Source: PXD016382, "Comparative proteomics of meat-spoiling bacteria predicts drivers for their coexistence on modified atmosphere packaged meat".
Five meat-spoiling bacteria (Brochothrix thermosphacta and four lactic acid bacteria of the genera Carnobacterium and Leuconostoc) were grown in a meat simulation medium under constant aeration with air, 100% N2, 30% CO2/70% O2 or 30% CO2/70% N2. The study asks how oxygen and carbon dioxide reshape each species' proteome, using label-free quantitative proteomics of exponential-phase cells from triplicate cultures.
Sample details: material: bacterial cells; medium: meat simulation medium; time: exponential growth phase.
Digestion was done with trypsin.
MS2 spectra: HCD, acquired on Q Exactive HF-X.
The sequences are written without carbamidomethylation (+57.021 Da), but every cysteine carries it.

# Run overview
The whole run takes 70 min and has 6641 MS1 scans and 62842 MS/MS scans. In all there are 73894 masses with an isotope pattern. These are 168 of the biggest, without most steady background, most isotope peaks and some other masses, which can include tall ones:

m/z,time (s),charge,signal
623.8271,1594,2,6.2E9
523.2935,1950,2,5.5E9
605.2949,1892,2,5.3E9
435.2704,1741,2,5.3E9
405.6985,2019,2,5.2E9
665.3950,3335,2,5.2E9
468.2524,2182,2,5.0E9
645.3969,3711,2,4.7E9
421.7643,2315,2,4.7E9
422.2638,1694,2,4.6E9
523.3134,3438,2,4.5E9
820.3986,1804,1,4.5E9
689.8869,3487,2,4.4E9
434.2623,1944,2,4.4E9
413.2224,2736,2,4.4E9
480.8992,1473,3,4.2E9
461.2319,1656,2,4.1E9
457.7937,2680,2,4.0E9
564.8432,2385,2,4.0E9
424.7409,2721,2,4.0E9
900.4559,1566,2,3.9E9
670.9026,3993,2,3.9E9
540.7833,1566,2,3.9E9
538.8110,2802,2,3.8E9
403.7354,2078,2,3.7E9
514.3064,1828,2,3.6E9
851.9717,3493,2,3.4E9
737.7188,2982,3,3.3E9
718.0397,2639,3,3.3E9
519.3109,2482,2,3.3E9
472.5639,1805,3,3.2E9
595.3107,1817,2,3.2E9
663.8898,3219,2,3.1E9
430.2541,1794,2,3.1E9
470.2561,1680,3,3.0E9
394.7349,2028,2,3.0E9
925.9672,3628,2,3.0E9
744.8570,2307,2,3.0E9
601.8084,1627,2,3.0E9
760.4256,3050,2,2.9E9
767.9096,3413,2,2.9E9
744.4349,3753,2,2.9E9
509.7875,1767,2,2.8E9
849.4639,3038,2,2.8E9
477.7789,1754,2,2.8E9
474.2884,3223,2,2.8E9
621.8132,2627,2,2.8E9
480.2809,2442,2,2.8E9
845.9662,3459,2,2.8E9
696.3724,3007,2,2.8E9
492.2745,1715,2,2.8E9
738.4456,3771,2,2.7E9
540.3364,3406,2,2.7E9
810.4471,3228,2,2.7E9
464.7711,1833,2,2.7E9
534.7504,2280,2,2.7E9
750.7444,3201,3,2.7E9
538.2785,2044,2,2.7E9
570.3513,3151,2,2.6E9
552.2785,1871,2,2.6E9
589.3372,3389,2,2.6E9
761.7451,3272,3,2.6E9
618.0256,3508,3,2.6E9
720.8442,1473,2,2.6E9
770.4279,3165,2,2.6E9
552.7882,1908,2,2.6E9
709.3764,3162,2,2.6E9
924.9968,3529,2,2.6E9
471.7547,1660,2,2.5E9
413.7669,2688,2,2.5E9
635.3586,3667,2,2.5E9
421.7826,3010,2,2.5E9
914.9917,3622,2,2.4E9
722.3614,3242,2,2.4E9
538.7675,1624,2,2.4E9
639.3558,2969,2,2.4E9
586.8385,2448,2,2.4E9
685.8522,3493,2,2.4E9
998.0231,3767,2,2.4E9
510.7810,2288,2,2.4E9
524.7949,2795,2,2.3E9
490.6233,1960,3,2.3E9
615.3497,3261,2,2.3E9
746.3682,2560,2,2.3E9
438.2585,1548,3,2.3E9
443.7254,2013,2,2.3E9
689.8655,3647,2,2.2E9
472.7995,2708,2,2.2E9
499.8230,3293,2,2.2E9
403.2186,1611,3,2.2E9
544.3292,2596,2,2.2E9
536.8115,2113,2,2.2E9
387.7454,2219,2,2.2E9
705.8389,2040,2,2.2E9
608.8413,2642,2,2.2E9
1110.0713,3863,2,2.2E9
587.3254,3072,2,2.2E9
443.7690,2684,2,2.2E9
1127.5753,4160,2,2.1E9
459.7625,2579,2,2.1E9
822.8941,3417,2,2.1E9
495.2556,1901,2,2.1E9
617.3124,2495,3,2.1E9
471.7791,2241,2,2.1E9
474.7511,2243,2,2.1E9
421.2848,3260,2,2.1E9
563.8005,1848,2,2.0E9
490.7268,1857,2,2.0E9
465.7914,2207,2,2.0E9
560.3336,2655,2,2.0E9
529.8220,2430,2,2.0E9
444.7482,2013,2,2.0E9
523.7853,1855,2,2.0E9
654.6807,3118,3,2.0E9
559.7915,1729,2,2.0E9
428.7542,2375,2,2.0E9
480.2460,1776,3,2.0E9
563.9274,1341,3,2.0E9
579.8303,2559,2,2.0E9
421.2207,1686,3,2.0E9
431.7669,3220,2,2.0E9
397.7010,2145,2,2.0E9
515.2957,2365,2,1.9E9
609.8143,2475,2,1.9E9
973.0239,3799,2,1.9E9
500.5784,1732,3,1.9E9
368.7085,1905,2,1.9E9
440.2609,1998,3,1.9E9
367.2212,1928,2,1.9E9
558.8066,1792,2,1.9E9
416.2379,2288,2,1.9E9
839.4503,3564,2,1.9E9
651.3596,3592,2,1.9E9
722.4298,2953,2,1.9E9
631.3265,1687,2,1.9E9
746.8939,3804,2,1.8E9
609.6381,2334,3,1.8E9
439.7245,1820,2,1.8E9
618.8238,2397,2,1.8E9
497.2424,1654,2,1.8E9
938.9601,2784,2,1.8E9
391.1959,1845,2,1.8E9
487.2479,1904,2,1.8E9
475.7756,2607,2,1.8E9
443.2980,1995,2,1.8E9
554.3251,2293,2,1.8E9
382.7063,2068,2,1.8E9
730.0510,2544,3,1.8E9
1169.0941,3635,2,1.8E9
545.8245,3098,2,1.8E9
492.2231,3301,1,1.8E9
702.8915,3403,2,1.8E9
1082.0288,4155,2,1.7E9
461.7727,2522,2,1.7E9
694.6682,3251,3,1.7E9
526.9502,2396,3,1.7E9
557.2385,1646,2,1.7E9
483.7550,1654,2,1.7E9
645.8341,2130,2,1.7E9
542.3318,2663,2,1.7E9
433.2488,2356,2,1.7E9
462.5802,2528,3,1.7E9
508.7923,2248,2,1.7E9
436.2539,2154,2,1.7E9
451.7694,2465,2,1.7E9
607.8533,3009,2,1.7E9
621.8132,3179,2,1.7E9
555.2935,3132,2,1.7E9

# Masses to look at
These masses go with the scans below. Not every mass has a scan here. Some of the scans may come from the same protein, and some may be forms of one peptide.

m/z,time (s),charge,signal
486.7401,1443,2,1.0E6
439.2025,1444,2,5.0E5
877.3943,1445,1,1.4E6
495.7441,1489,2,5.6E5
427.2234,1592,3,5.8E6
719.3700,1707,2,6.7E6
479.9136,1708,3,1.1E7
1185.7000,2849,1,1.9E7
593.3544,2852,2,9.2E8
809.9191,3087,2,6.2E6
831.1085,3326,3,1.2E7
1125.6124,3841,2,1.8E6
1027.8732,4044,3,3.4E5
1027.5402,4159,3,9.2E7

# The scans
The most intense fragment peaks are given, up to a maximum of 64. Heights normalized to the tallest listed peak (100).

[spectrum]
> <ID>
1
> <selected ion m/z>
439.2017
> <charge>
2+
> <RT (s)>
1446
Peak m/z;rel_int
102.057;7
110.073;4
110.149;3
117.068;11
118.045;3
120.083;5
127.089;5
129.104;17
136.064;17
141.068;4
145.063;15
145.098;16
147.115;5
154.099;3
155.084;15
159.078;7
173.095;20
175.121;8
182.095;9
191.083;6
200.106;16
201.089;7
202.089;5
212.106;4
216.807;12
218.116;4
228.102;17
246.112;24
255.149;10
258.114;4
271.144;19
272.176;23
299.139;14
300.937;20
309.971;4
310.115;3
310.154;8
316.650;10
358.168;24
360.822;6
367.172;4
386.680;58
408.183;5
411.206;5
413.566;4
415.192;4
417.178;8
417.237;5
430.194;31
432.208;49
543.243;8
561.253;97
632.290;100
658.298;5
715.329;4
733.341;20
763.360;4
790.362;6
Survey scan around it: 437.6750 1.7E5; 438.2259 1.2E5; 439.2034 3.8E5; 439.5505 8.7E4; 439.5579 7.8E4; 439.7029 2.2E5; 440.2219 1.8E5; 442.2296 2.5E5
Matched peaks:
175.12: y1
272.18: y2
432.21: y3
561.25: y4
632.29: y5
316.65: y5(2+)
733.34: y6
367.17: y6(2+)
790.36: y7
145.06: b2
246.11: b3
255.15: y2-17
543.24: y4-18
715.33: y6-18
358.17: y6-18(2+)
386.68: y7-18(2+)
228.10: b3-18
299.14: b4-18
117.07: a2
218.12: a3
430.19: p-18(2+)
141.07: int(GT-18)
145.10: int(TA-28)
155.08: int(TA-18)
159.08: int(GT)
173.10: int(TA)
201.09: int(AE)
102.06: E immonium
Putative peptide: SGTAECPR
Estimated confidence: high, 99%

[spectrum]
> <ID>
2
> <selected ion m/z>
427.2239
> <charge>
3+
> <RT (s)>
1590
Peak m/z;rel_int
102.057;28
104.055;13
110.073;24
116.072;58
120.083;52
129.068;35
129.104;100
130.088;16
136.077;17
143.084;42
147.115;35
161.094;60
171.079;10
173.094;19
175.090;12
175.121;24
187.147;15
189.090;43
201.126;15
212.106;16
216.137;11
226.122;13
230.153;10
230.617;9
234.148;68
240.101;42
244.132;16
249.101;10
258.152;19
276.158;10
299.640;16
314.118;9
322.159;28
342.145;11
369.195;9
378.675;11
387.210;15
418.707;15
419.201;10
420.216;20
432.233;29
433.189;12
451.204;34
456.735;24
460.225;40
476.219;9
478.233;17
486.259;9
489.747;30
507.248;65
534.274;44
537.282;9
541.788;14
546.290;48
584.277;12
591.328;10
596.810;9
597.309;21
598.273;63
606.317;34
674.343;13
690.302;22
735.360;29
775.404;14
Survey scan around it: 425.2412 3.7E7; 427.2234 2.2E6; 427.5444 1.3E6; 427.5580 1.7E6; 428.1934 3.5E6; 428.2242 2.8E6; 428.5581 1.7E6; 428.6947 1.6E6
Matched peaks:
147.12: y1
234.15: y2
420.22: y4
507.25: y5
606.32: y6
735.36: y7
432.23: y8(2+)
489.75: y9(2+)
546.29: y10(2+)
596.81: y11(2+)
189.09: b2
674.34: b6
387.21: b7(2+)
129.10: y1-18
130.09: y1-17
216.14: y2-18
173.09: y3-18(2+)
537.28: y10-18(2+)
171.08: b2-18
161.09: a2
226.12: int(VSG-18)
244.13: int(VSG)
486.26: int(LDKE)
102.06: E immonium
Putative peptide: STLDKEVSGESK
Estimated confidence: high, 99%

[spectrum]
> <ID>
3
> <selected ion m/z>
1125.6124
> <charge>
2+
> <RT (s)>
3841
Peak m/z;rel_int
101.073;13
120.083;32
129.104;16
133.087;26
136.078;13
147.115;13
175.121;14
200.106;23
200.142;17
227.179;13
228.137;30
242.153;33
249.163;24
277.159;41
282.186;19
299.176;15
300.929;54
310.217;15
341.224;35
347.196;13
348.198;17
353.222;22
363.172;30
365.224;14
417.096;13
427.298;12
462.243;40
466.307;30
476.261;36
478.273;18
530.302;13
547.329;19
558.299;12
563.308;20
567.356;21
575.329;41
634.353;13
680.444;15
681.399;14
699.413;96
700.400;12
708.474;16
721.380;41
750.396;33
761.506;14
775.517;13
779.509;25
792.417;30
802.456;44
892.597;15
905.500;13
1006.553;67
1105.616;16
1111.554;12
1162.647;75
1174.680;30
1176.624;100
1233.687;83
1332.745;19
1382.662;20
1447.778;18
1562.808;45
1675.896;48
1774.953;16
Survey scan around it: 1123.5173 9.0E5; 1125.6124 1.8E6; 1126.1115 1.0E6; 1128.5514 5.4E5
Matched peaks:
147.12: y1
563.31: y5
634.35: y6
721.38: y7
792.42: y8
905.50: y9
1006.55: y10
1105.62: y11
1162.65: y12
1233.69: y13
1332.75: y14
1447.78: y15
1562.81: y16
1675.90: y17
277.16: b2
348.20: b3
476.26: b4
575.33: b5
1774.95: b18
129.10: y1-18
558.30: b5-17
249.16: a2
547.33: a5
228.14: int(VAG)
299.18: int(AQV)
341.22: int(QVI)
363.17: int(YAQ)
462.24: int(YAQV)
101.07: Q immonium
136.08: Y immonium
Putative peptide: IYAQVIDDVAGVTLASASTLDK
Estimated confidence: high, 99%

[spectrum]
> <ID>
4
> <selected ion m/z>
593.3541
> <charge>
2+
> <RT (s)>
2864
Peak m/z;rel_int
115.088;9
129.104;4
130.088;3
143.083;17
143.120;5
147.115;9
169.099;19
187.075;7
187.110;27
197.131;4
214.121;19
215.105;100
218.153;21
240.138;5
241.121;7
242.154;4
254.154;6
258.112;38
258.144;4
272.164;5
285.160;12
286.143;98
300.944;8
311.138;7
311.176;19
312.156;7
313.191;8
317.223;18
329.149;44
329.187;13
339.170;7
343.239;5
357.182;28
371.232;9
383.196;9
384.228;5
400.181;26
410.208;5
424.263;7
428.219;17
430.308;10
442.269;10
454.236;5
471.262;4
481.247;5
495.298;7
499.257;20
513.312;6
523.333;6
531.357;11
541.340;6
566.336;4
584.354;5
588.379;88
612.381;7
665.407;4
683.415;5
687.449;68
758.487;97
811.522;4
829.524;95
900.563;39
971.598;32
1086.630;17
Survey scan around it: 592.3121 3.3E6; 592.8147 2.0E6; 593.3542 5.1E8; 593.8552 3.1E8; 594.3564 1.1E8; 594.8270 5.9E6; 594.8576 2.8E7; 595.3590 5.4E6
Matched peaks:
147.12: y1
218.15: y2
317.22: y3
430.31: y4
531.36: y5
588.38: y6
687.45: y7
758.49: y8
829.52: y9
900.56: y10
971.60: y11
1086.63: y12
215.11: b2
286.14: b3
357.18: b4
428.22: b5
499.26: b6
129.10: y1-18
130.09: y1-17
371.23: y8-17(2+)
442.27: y10-17(2+)
339.17: b4-18
410.21: b5-18
481.25: b6-18
187.11: a2
329.19: a4
471.26: a6
115.09: int(AA-28)
143.08: int(AA)
187.08: int(DA)
214.12: int(AAA)
242.15: int(AAV)
254.15: int(GTL-18)
258.11: int(DAA)
272.16: int(GTL)
285.16: int(AAAA)
313.19: int(AAAV)
329.15: int(DAAA)
Putative peptide: VDAAAAVGTLVAK
Estimated confidence: high, 99%

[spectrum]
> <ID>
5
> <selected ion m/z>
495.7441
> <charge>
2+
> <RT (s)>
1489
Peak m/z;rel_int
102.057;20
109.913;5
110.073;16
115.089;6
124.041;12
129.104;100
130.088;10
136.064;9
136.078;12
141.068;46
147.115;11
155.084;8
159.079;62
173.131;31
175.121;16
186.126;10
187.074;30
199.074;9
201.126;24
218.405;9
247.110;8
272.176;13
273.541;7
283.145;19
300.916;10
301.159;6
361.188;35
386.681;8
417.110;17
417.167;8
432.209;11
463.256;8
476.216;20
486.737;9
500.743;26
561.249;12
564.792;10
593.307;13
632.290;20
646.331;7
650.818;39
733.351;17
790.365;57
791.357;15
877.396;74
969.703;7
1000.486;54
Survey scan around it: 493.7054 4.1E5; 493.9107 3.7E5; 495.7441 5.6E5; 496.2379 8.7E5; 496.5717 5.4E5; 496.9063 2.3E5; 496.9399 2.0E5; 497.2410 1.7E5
Compared with scan 1, this peptide measures about 113.08 Da heavier. Recurring here: that scan's y1, y2, y3, y4, y5 and y7.
Matched peaks:
175.12: y1
272.18: y2
432.21: y3
561.25: y4
632.29: y5
790.37: y7
877.40: y8
201.13: b2
386.68: y7-18(2+)
173.13: a2
486.74: p-18(2+)
102.06: E immonium
Putative peptide: ISGTAECPR
Estimated confidence: high, 99%

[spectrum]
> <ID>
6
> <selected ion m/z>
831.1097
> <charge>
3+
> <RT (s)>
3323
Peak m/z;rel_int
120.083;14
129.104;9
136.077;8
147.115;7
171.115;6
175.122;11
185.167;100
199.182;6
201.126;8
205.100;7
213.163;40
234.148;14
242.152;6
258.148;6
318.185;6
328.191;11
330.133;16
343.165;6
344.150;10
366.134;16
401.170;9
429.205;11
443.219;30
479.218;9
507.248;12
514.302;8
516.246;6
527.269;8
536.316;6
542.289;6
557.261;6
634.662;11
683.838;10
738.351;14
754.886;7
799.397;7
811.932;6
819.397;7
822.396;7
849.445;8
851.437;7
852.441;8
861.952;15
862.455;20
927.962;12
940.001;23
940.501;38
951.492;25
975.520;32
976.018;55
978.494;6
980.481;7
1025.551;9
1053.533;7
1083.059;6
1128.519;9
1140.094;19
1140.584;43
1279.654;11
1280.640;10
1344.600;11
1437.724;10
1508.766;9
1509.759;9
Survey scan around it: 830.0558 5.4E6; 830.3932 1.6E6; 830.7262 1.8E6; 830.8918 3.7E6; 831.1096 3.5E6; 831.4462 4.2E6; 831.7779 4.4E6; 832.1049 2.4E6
Compared with scan 2, this peptide measures about 1211.66 Da heavier. The peaks in common include scan 2's y1, y2 and y5.
Matched peaks:
147.12: y1
234.15: y2
507.25: y5
978.49: y9
1279.65: y12
1437.72: y14
1508.77: y15
754.89: y15(2+)
861.95: y17(2+)
940.00: y19(2+)
975.52: y20(2+)
213.16: b2
328.19: b3
443.22: b4
542.29: b5
129.10: y1-18
185.17: a2
258.15: int(GVT)
330.13: int(DDV)
343.17: int(DVAG)
344.15: int(IDD)
401.17: int(DDVA)
862.46: y17(2+)+i
940.50: y19(2+)+i
976.02: y20(2+)+i
1509.76: y15+i
Putative peptide: VIDDVAGVTLASASTLDKEVSGESK
Estimated confidence: high, 99%

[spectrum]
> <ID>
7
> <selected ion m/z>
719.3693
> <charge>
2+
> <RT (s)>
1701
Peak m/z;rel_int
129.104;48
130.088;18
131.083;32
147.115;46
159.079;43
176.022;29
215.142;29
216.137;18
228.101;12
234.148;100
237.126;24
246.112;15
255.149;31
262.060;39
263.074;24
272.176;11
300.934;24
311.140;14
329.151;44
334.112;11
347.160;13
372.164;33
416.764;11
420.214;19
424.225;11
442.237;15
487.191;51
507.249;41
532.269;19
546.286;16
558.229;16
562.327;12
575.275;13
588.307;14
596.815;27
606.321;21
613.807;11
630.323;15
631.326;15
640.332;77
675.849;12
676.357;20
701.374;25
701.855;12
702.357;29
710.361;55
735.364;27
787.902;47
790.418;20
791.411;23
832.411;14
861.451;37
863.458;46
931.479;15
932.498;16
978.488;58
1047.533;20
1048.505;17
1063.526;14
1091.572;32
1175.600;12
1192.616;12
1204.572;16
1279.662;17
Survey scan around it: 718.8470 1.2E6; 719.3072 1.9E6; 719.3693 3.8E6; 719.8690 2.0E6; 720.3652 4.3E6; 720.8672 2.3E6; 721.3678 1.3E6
Relative to scan 2, the neutral mass is about 158.07 Da heavier. Shared peaks include scan 2's y1, y2, y4, y5, y6, y7, y10(2+) and y11(2+). Shifted by that mass: that scan's b2 to 347.16 (b4 here), b6 to 832.41 (b8 here).
Matched peaks:
147.12: y1
234.15: y2
420.21: y4
507.25: y5
606.32: y6
735.36: y7
863.46: y8
978.49: y9
1091.57: y10
546.29: y10(2+)
1192.62: y11
596.82: y11(2+)
1279.66: y12
640.33: y12(2+)
675.85: y13(2+)
159.08: b2
246.11: b3
347.16: b4
575.28: b6
832.41: b8
931.48: b9
1204.57: b12
129.10: y1-18
130.09: y1-17
216.14: y2-18
588.31: y6-18
1175.60: y11-17
631.33: y12-18(2+)
228.10: b3-18
329.15: b4-18
442.24: b5-18
131.08: a2
710.36: p-18(2+)
215.14: int(TL)
676.36: y13(2+)+i
Putative peptide: SASTLDKEVSGESK
Estimated confidence: high, 99%

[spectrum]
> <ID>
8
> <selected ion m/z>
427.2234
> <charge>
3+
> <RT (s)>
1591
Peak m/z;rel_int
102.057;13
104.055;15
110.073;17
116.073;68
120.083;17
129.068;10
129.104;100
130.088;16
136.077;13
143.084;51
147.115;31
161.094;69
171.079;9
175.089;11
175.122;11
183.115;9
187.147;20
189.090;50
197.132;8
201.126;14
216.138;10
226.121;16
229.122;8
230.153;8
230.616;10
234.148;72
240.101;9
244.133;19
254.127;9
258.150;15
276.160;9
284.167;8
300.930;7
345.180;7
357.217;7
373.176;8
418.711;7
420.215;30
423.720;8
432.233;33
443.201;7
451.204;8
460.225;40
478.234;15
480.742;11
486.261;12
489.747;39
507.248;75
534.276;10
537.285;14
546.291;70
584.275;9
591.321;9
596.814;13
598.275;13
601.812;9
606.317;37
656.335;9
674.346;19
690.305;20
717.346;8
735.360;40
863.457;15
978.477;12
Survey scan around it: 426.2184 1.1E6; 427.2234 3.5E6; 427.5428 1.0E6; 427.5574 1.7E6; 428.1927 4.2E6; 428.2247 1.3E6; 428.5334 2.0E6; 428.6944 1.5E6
Same precursor as scan 2 and at about the same time. The peaks in common include scan 2's y4, y5, y6, y7, y8(2+), y9(2+), y10(2+) and y11(2+).
Matched peaks:
147.12: y1
234.15: y2
420.22: y4
507.25: y5
254.13: y5(2+)
606.32: y6
735.36: y7
863.46: y8
432.23: y8(2+)
489.75: y9(2+)
546.29: y10(2+)
596.81: y11(2+)
189.09: b2
674.35: b6
129.10: y1-18
130.09: y1-17
216.14: y2-18
345.18: y3-18
717.35: y7-18
423.72: y8-17(2+)
480.74: y9-18(2+)
537.29: y10-18(2+)
171.08: b2-18
284.17: b3-18
656.34: b6-18
161.09: a2
201.13: int(LD-28)
229.12: int(LD)
230.15: int(KE-28)
244.13: int(DK)
258.15: int(KE)
357.22: int(LDK)
373.18: int(DKE)
486.26: int(LDKE)
102.06: E immonium
Putative peptide: STLDKEVSGESK
Estimated confidence: high, 99%

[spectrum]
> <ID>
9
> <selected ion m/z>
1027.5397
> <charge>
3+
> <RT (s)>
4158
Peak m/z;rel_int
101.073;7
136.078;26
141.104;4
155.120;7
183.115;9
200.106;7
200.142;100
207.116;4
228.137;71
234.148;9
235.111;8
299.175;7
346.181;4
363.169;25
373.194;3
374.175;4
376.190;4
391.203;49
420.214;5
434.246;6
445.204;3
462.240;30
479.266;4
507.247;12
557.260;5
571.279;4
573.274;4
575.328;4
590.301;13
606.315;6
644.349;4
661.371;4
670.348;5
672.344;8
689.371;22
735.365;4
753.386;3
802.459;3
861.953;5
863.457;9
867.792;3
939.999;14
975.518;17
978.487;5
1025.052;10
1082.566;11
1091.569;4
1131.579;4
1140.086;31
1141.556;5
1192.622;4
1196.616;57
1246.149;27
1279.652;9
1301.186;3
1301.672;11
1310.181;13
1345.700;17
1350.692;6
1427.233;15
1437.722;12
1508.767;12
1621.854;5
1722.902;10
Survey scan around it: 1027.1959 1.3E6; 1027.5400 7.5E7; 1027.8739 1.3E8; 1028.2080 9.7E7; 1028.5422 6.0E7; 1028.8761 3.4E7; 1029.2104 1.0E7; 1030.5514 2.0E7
Against scan 6, the neutral mass is about 589.29 Da heavier. Recurring here: scan 6's y5, y9, y12, y14, y15, y17(2+), y19(2+) and y20(2+). Shifted by that mass: that scan's b2 to 802.46 (b7 here), b5 to 1131.58 (b10 here).
Matched peaks:
234.15: y2
420.21: y4
507.25: y5
606.32: y6
735.37: y7
863.46: y8
978.49: y9
1091.57: y10
1192.62: y11
1279.65: y12
1350.69: y13
1437.72: y14
1508.77: y15
1621.85: y16
1722.90: y17
861.95: y17(2+)
940.00: y19(2+)
975.52: y20(2+)
1025.05: y21(2+)
1082.57: y22(2+)
1140.09: y23(2+)
1196.62: y24(2+)
1246.15: y25(2+)
1310.18: y26(2+)
1345.70: y27(2+)
1427.23: y28(2+)
228.14: b2
391.20: b3
462.24: b4
590.30: b5
689.37: b6
802.46: b7
1131.58: b10
1301.19: y26-18(2+)
1301.67: y26-17(2+)
373.19: b3-18
374.18: b3-17
573.27: b5-17
672.34: b6-17
200.14: a2
434.25: a4
661.37: a6
200.11: int(AQ)
207.12: int(YA-28)
235.11: int(YA)
299.18: int(AQV)
363.17: int(YAQ)
101.07: Q immonium
136.08: Y immonium
Putative peptide: NIYAQVIDDVAGVTLASASTLDKEVSGESK
Estimated confidence: high, 99%

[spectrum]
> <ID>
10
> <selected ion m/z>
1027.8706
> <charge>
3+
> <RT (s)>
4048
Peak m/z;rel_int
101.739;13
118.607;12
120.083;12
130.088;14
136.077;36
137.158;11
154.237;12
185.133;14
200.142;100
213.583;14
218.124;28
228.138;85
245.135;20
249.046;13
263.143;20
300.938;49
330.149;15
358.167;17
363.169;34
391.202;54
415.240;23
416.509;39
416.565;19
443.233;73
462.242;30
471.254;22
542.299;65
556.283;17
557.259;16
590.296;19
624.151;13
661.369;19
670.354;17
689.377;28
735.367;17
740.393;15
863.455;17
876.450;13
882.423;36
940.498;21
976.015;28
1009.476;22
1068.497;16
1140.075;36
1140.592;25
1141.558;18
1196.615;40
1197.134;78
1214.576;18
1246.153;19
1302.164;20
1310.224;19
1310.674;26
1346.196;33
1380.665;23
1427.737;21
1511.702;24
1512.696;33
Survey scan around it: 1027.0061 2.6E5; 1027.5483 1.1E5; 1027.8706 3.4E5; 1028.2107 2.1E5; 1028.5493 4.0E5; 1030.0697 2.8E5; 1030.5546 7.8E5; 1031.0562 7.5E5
Matched peaks:
735.37: y7
863.46: y8
1140.08: y23(2+)
1196.62: y24(2+)
1246.15: y25(2+)
228.14: b2
391.20: b3
462.24: b4
590.30: b5
689.38: b6
130.09: y1-17
200.14: a2
661.37: a6
363.17: int(YAQ)
136.08: Y immonium
Putative peptide: NIYAQVIDDVAGVTLASASTLDKEVSGESK as its M+1 isotope
Estimated confidence: fairly high, 85%

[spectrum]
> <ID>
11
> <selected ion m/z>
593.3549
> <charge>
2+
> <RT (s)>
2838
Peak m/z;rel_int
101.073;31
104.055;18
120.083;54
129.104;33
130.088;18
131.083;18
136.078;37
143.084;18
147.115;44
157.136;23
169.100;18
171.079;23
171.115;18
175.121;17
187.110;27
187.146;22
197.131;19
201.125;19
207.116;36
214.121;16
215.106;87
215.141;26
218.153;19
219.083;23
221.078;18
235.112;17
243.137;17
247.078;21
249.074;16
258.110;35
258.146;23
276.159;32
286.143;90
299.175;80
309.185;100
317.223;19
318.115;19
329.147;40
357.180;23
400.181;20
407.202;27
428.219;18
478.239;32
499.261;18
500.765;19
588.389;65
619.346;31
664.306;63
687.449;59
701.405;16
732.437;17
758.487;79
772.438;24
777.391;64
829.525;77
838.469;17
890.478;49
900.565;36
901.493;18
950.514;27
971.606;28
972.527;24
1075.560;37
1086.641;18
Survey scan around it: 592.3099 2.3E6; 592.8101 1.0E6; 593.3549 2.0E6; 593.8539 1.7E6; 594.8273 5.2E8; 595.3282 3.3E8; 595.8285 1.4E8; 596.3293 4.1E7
The same precursor as scan 4 and at about the same time. Shared peaks include that scan's y1, y2, y3, y7, y8, y9, y10 and y11.
Matched peaks:
147.12: y1
218.15: y2
317.22: y3
687.45: y7
758.49: y8
829.53: y9
900.57: y10
971.61: y11
215.11: b2
286.14: b3
357.18: b4
428.22: b5
499.26: b6
129.10: y1-18
130.09: y1-17
201.13: y2-17
187.11: a2
258.15: a3
214.12: int(AAA)
258.11: int(DAA)
299.18: int(AAVG)
329.15: int(DAAA)
Putative peptide: VDAAAAVGTLVAK
Estimated confidence: high, 99%

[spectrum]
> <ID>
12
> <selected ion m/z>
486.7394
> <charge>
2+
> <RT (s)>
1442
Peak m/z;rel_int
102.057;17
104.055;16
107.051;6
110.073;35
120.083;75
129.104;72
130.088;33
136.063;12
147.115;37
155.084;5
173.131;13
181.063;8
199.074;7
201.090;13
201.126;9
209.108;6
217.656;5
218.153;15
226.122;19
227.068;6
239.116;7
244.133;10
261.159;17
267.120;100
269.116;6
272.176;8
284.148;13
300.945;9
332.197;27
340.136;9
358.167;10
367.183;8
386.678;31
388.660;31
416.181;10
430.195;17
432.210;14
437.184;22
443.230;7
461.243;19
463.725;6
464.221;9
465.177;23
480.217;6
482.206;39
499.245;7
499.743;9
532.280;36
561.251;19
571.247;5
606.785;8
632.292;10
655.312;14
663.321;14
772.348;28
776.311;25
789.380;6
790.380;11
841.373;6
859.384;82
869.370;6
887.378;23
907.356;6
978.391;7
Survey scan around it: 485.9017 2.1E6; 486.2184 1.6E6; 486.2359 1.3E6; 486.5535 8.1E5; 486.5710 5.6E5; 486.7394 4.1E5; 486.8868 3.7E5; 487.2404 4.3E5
Relative to scan 5, this peptide measures about 18.01 Da lighter. The peaks in common include that scan's b2, y2, y3, y4 and y5. Moved by the same mass: scan 5's y7 to 772.35, y8 to 859.38.
Matched peaks:
272.18: y2
432.21: y3
561.25: y4
632.29: y5
358.17: y6(2+)
772.35: y7
386.68: y7(2+)
859.38: y8
430.20: y8(2+)
201.13: b2
841.37: y8-18
173.13: a2
102.06: E immonium
Putative peptide: ISGT[-18.0106]AECPR
Estimated confidence: fairly high, 90%

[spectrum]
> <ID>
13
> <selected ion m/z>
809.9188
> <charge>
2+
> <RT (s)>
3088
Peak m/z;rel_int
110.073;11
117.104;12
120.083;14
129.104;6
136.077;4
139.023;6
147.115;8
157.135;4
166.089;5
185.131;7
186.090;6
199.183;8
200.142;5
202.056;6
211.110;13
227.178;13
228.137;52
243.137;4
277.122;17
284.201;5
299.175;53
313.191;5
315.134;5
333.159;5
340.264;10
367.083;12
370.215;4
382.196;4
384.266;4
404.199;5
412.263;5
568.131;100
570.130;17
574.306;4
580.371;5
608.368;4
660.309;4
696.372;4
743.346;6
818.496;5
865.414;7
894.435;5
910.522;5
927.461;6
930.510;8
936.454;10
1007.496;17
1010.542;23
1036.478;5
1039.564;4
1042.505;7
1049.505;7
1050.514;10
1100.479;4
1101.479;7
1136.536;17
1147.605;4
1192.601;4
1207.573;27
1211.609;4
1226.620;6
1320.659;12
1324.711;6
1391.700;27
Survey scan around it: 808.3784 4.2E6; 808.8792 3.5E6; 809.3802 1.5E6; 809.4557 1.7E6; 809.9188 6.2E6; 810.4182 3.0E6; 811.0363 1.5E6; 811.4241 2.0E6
Matched peaks:
166.09: y1
865.41: y7
936.45: y8
1007.50: y9
1136.54: y10
1207.57: y11
1320.66: y12
1391.70: y13
228.14: b2
299.18: b3
412.26: b4
910.52: b9
1039.56: b10
1211.61: b12
1324.71: b13
277.12: y2-18
211.11: b2-17
200.14: a2
384.27: a4
157.14: int(AL-28)
185.13: int(AL)
243.14: int(LE)
313.19: int(QAL)
120.08: F immonium
Putative peptide: VQALAEAAREN[+0.9840]GLEF
Estimated confidence: fairly high, 95%

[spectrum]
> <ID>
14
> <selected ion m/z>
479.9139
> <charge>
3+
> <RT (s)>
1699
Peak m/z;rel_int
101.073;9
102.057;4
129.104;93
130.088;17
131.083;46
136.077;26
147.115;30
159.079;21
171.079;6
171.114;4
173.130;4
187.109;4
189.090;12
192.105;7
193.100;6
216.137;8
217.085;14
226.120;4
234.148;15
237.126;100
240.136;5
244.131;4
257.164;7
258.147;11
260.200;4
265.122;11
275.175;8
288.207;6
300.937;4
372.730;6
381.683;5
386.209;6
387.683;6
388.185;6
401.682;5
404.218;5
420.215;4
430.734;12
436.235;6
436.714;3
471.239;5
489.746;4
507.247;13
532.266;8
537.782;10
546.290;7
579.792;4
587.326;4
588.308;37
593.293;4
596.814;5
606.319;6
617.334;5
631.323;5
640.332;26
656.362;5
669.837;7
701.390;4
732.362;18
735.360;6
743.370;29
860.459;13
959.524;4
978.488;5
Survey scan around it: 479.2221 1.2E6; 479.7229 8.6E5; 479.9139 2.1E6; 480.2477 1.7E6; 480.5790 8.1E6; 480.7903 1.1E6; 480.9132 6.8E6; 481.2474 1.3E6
The same neutral mass as scan 7, at another charge and at about the same time. Shared peaks include scan 7's y4, y5, y6, y7, y9, y10(2+), y11(2+) and y12(2+).
Matched peaks:
147.12: y1
234.15: y2
420.22: y4
507.25: y5
606.32: y6
735.36: y7
978.49: y9
489.75: y9(2+)
546.29: y10(2+)
596.81: y11(2+)
640.33: y12(2+)
159.08: b2
129.10: y1-18
130.09: y1-17
216.14: y2-18
588.31: y6-18
537.78: y10-17(2+)
631.32: y12-18(2+)
131.08: a2
226.12: int(VSG-18)
244.13: int(VSG)
102.06: E immonium
Putative peptide: SASTLDKEVSGESK
Estimated confidence: high, 99%

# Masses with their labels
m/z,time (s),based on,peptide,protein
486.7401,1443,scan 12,ISGT[-18.0106]AECPR,rplR
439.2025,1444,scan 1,SGTAECPR,rplR
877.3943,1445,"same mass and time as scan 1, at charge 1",SGTAECPR,rplR
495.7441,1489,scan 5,ISGTAECPR,rplR
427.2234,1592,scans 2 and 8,STLDKEVSGESK,rplR
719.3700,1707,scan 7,SASTLDKEVSGESK,rplR
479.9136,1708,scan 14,SASTLDKEVSGESK,rplR
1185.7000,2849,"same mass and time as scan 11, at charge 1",VDAAAAVGTLVAK,rplR
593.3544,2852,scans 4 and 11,VDAAAAVGTLVAK,rplR
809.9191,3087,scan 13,VQALAEAAREN[+0.9840]GLEF,rplR
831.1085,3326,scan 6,VIDDVAGVTLASASTLDKEVSGESK,rplR
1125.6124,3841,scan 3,IYAQVIDDVAGVTLASASTLDK,rplR
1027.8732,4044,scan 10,NIYAQVIDDVAGVTLASASTLDKEVSGESK as its M+1 isotope,rplR
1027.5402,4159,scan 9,NIYAQVIDDVAGVTLASASTLDKEVSGESK,rplR

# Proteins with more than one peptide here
- Scans 1, 2, 3, 4, 5, 6, 7, 8, 9, 10, 11, 12, 13 and 14: 9 peptides of Large ribosomal subunit protein uL18 (rplR, A0AAW9JVY7). These scans cover residues 25-33, 42-84 and 107-121 of its 121 residues.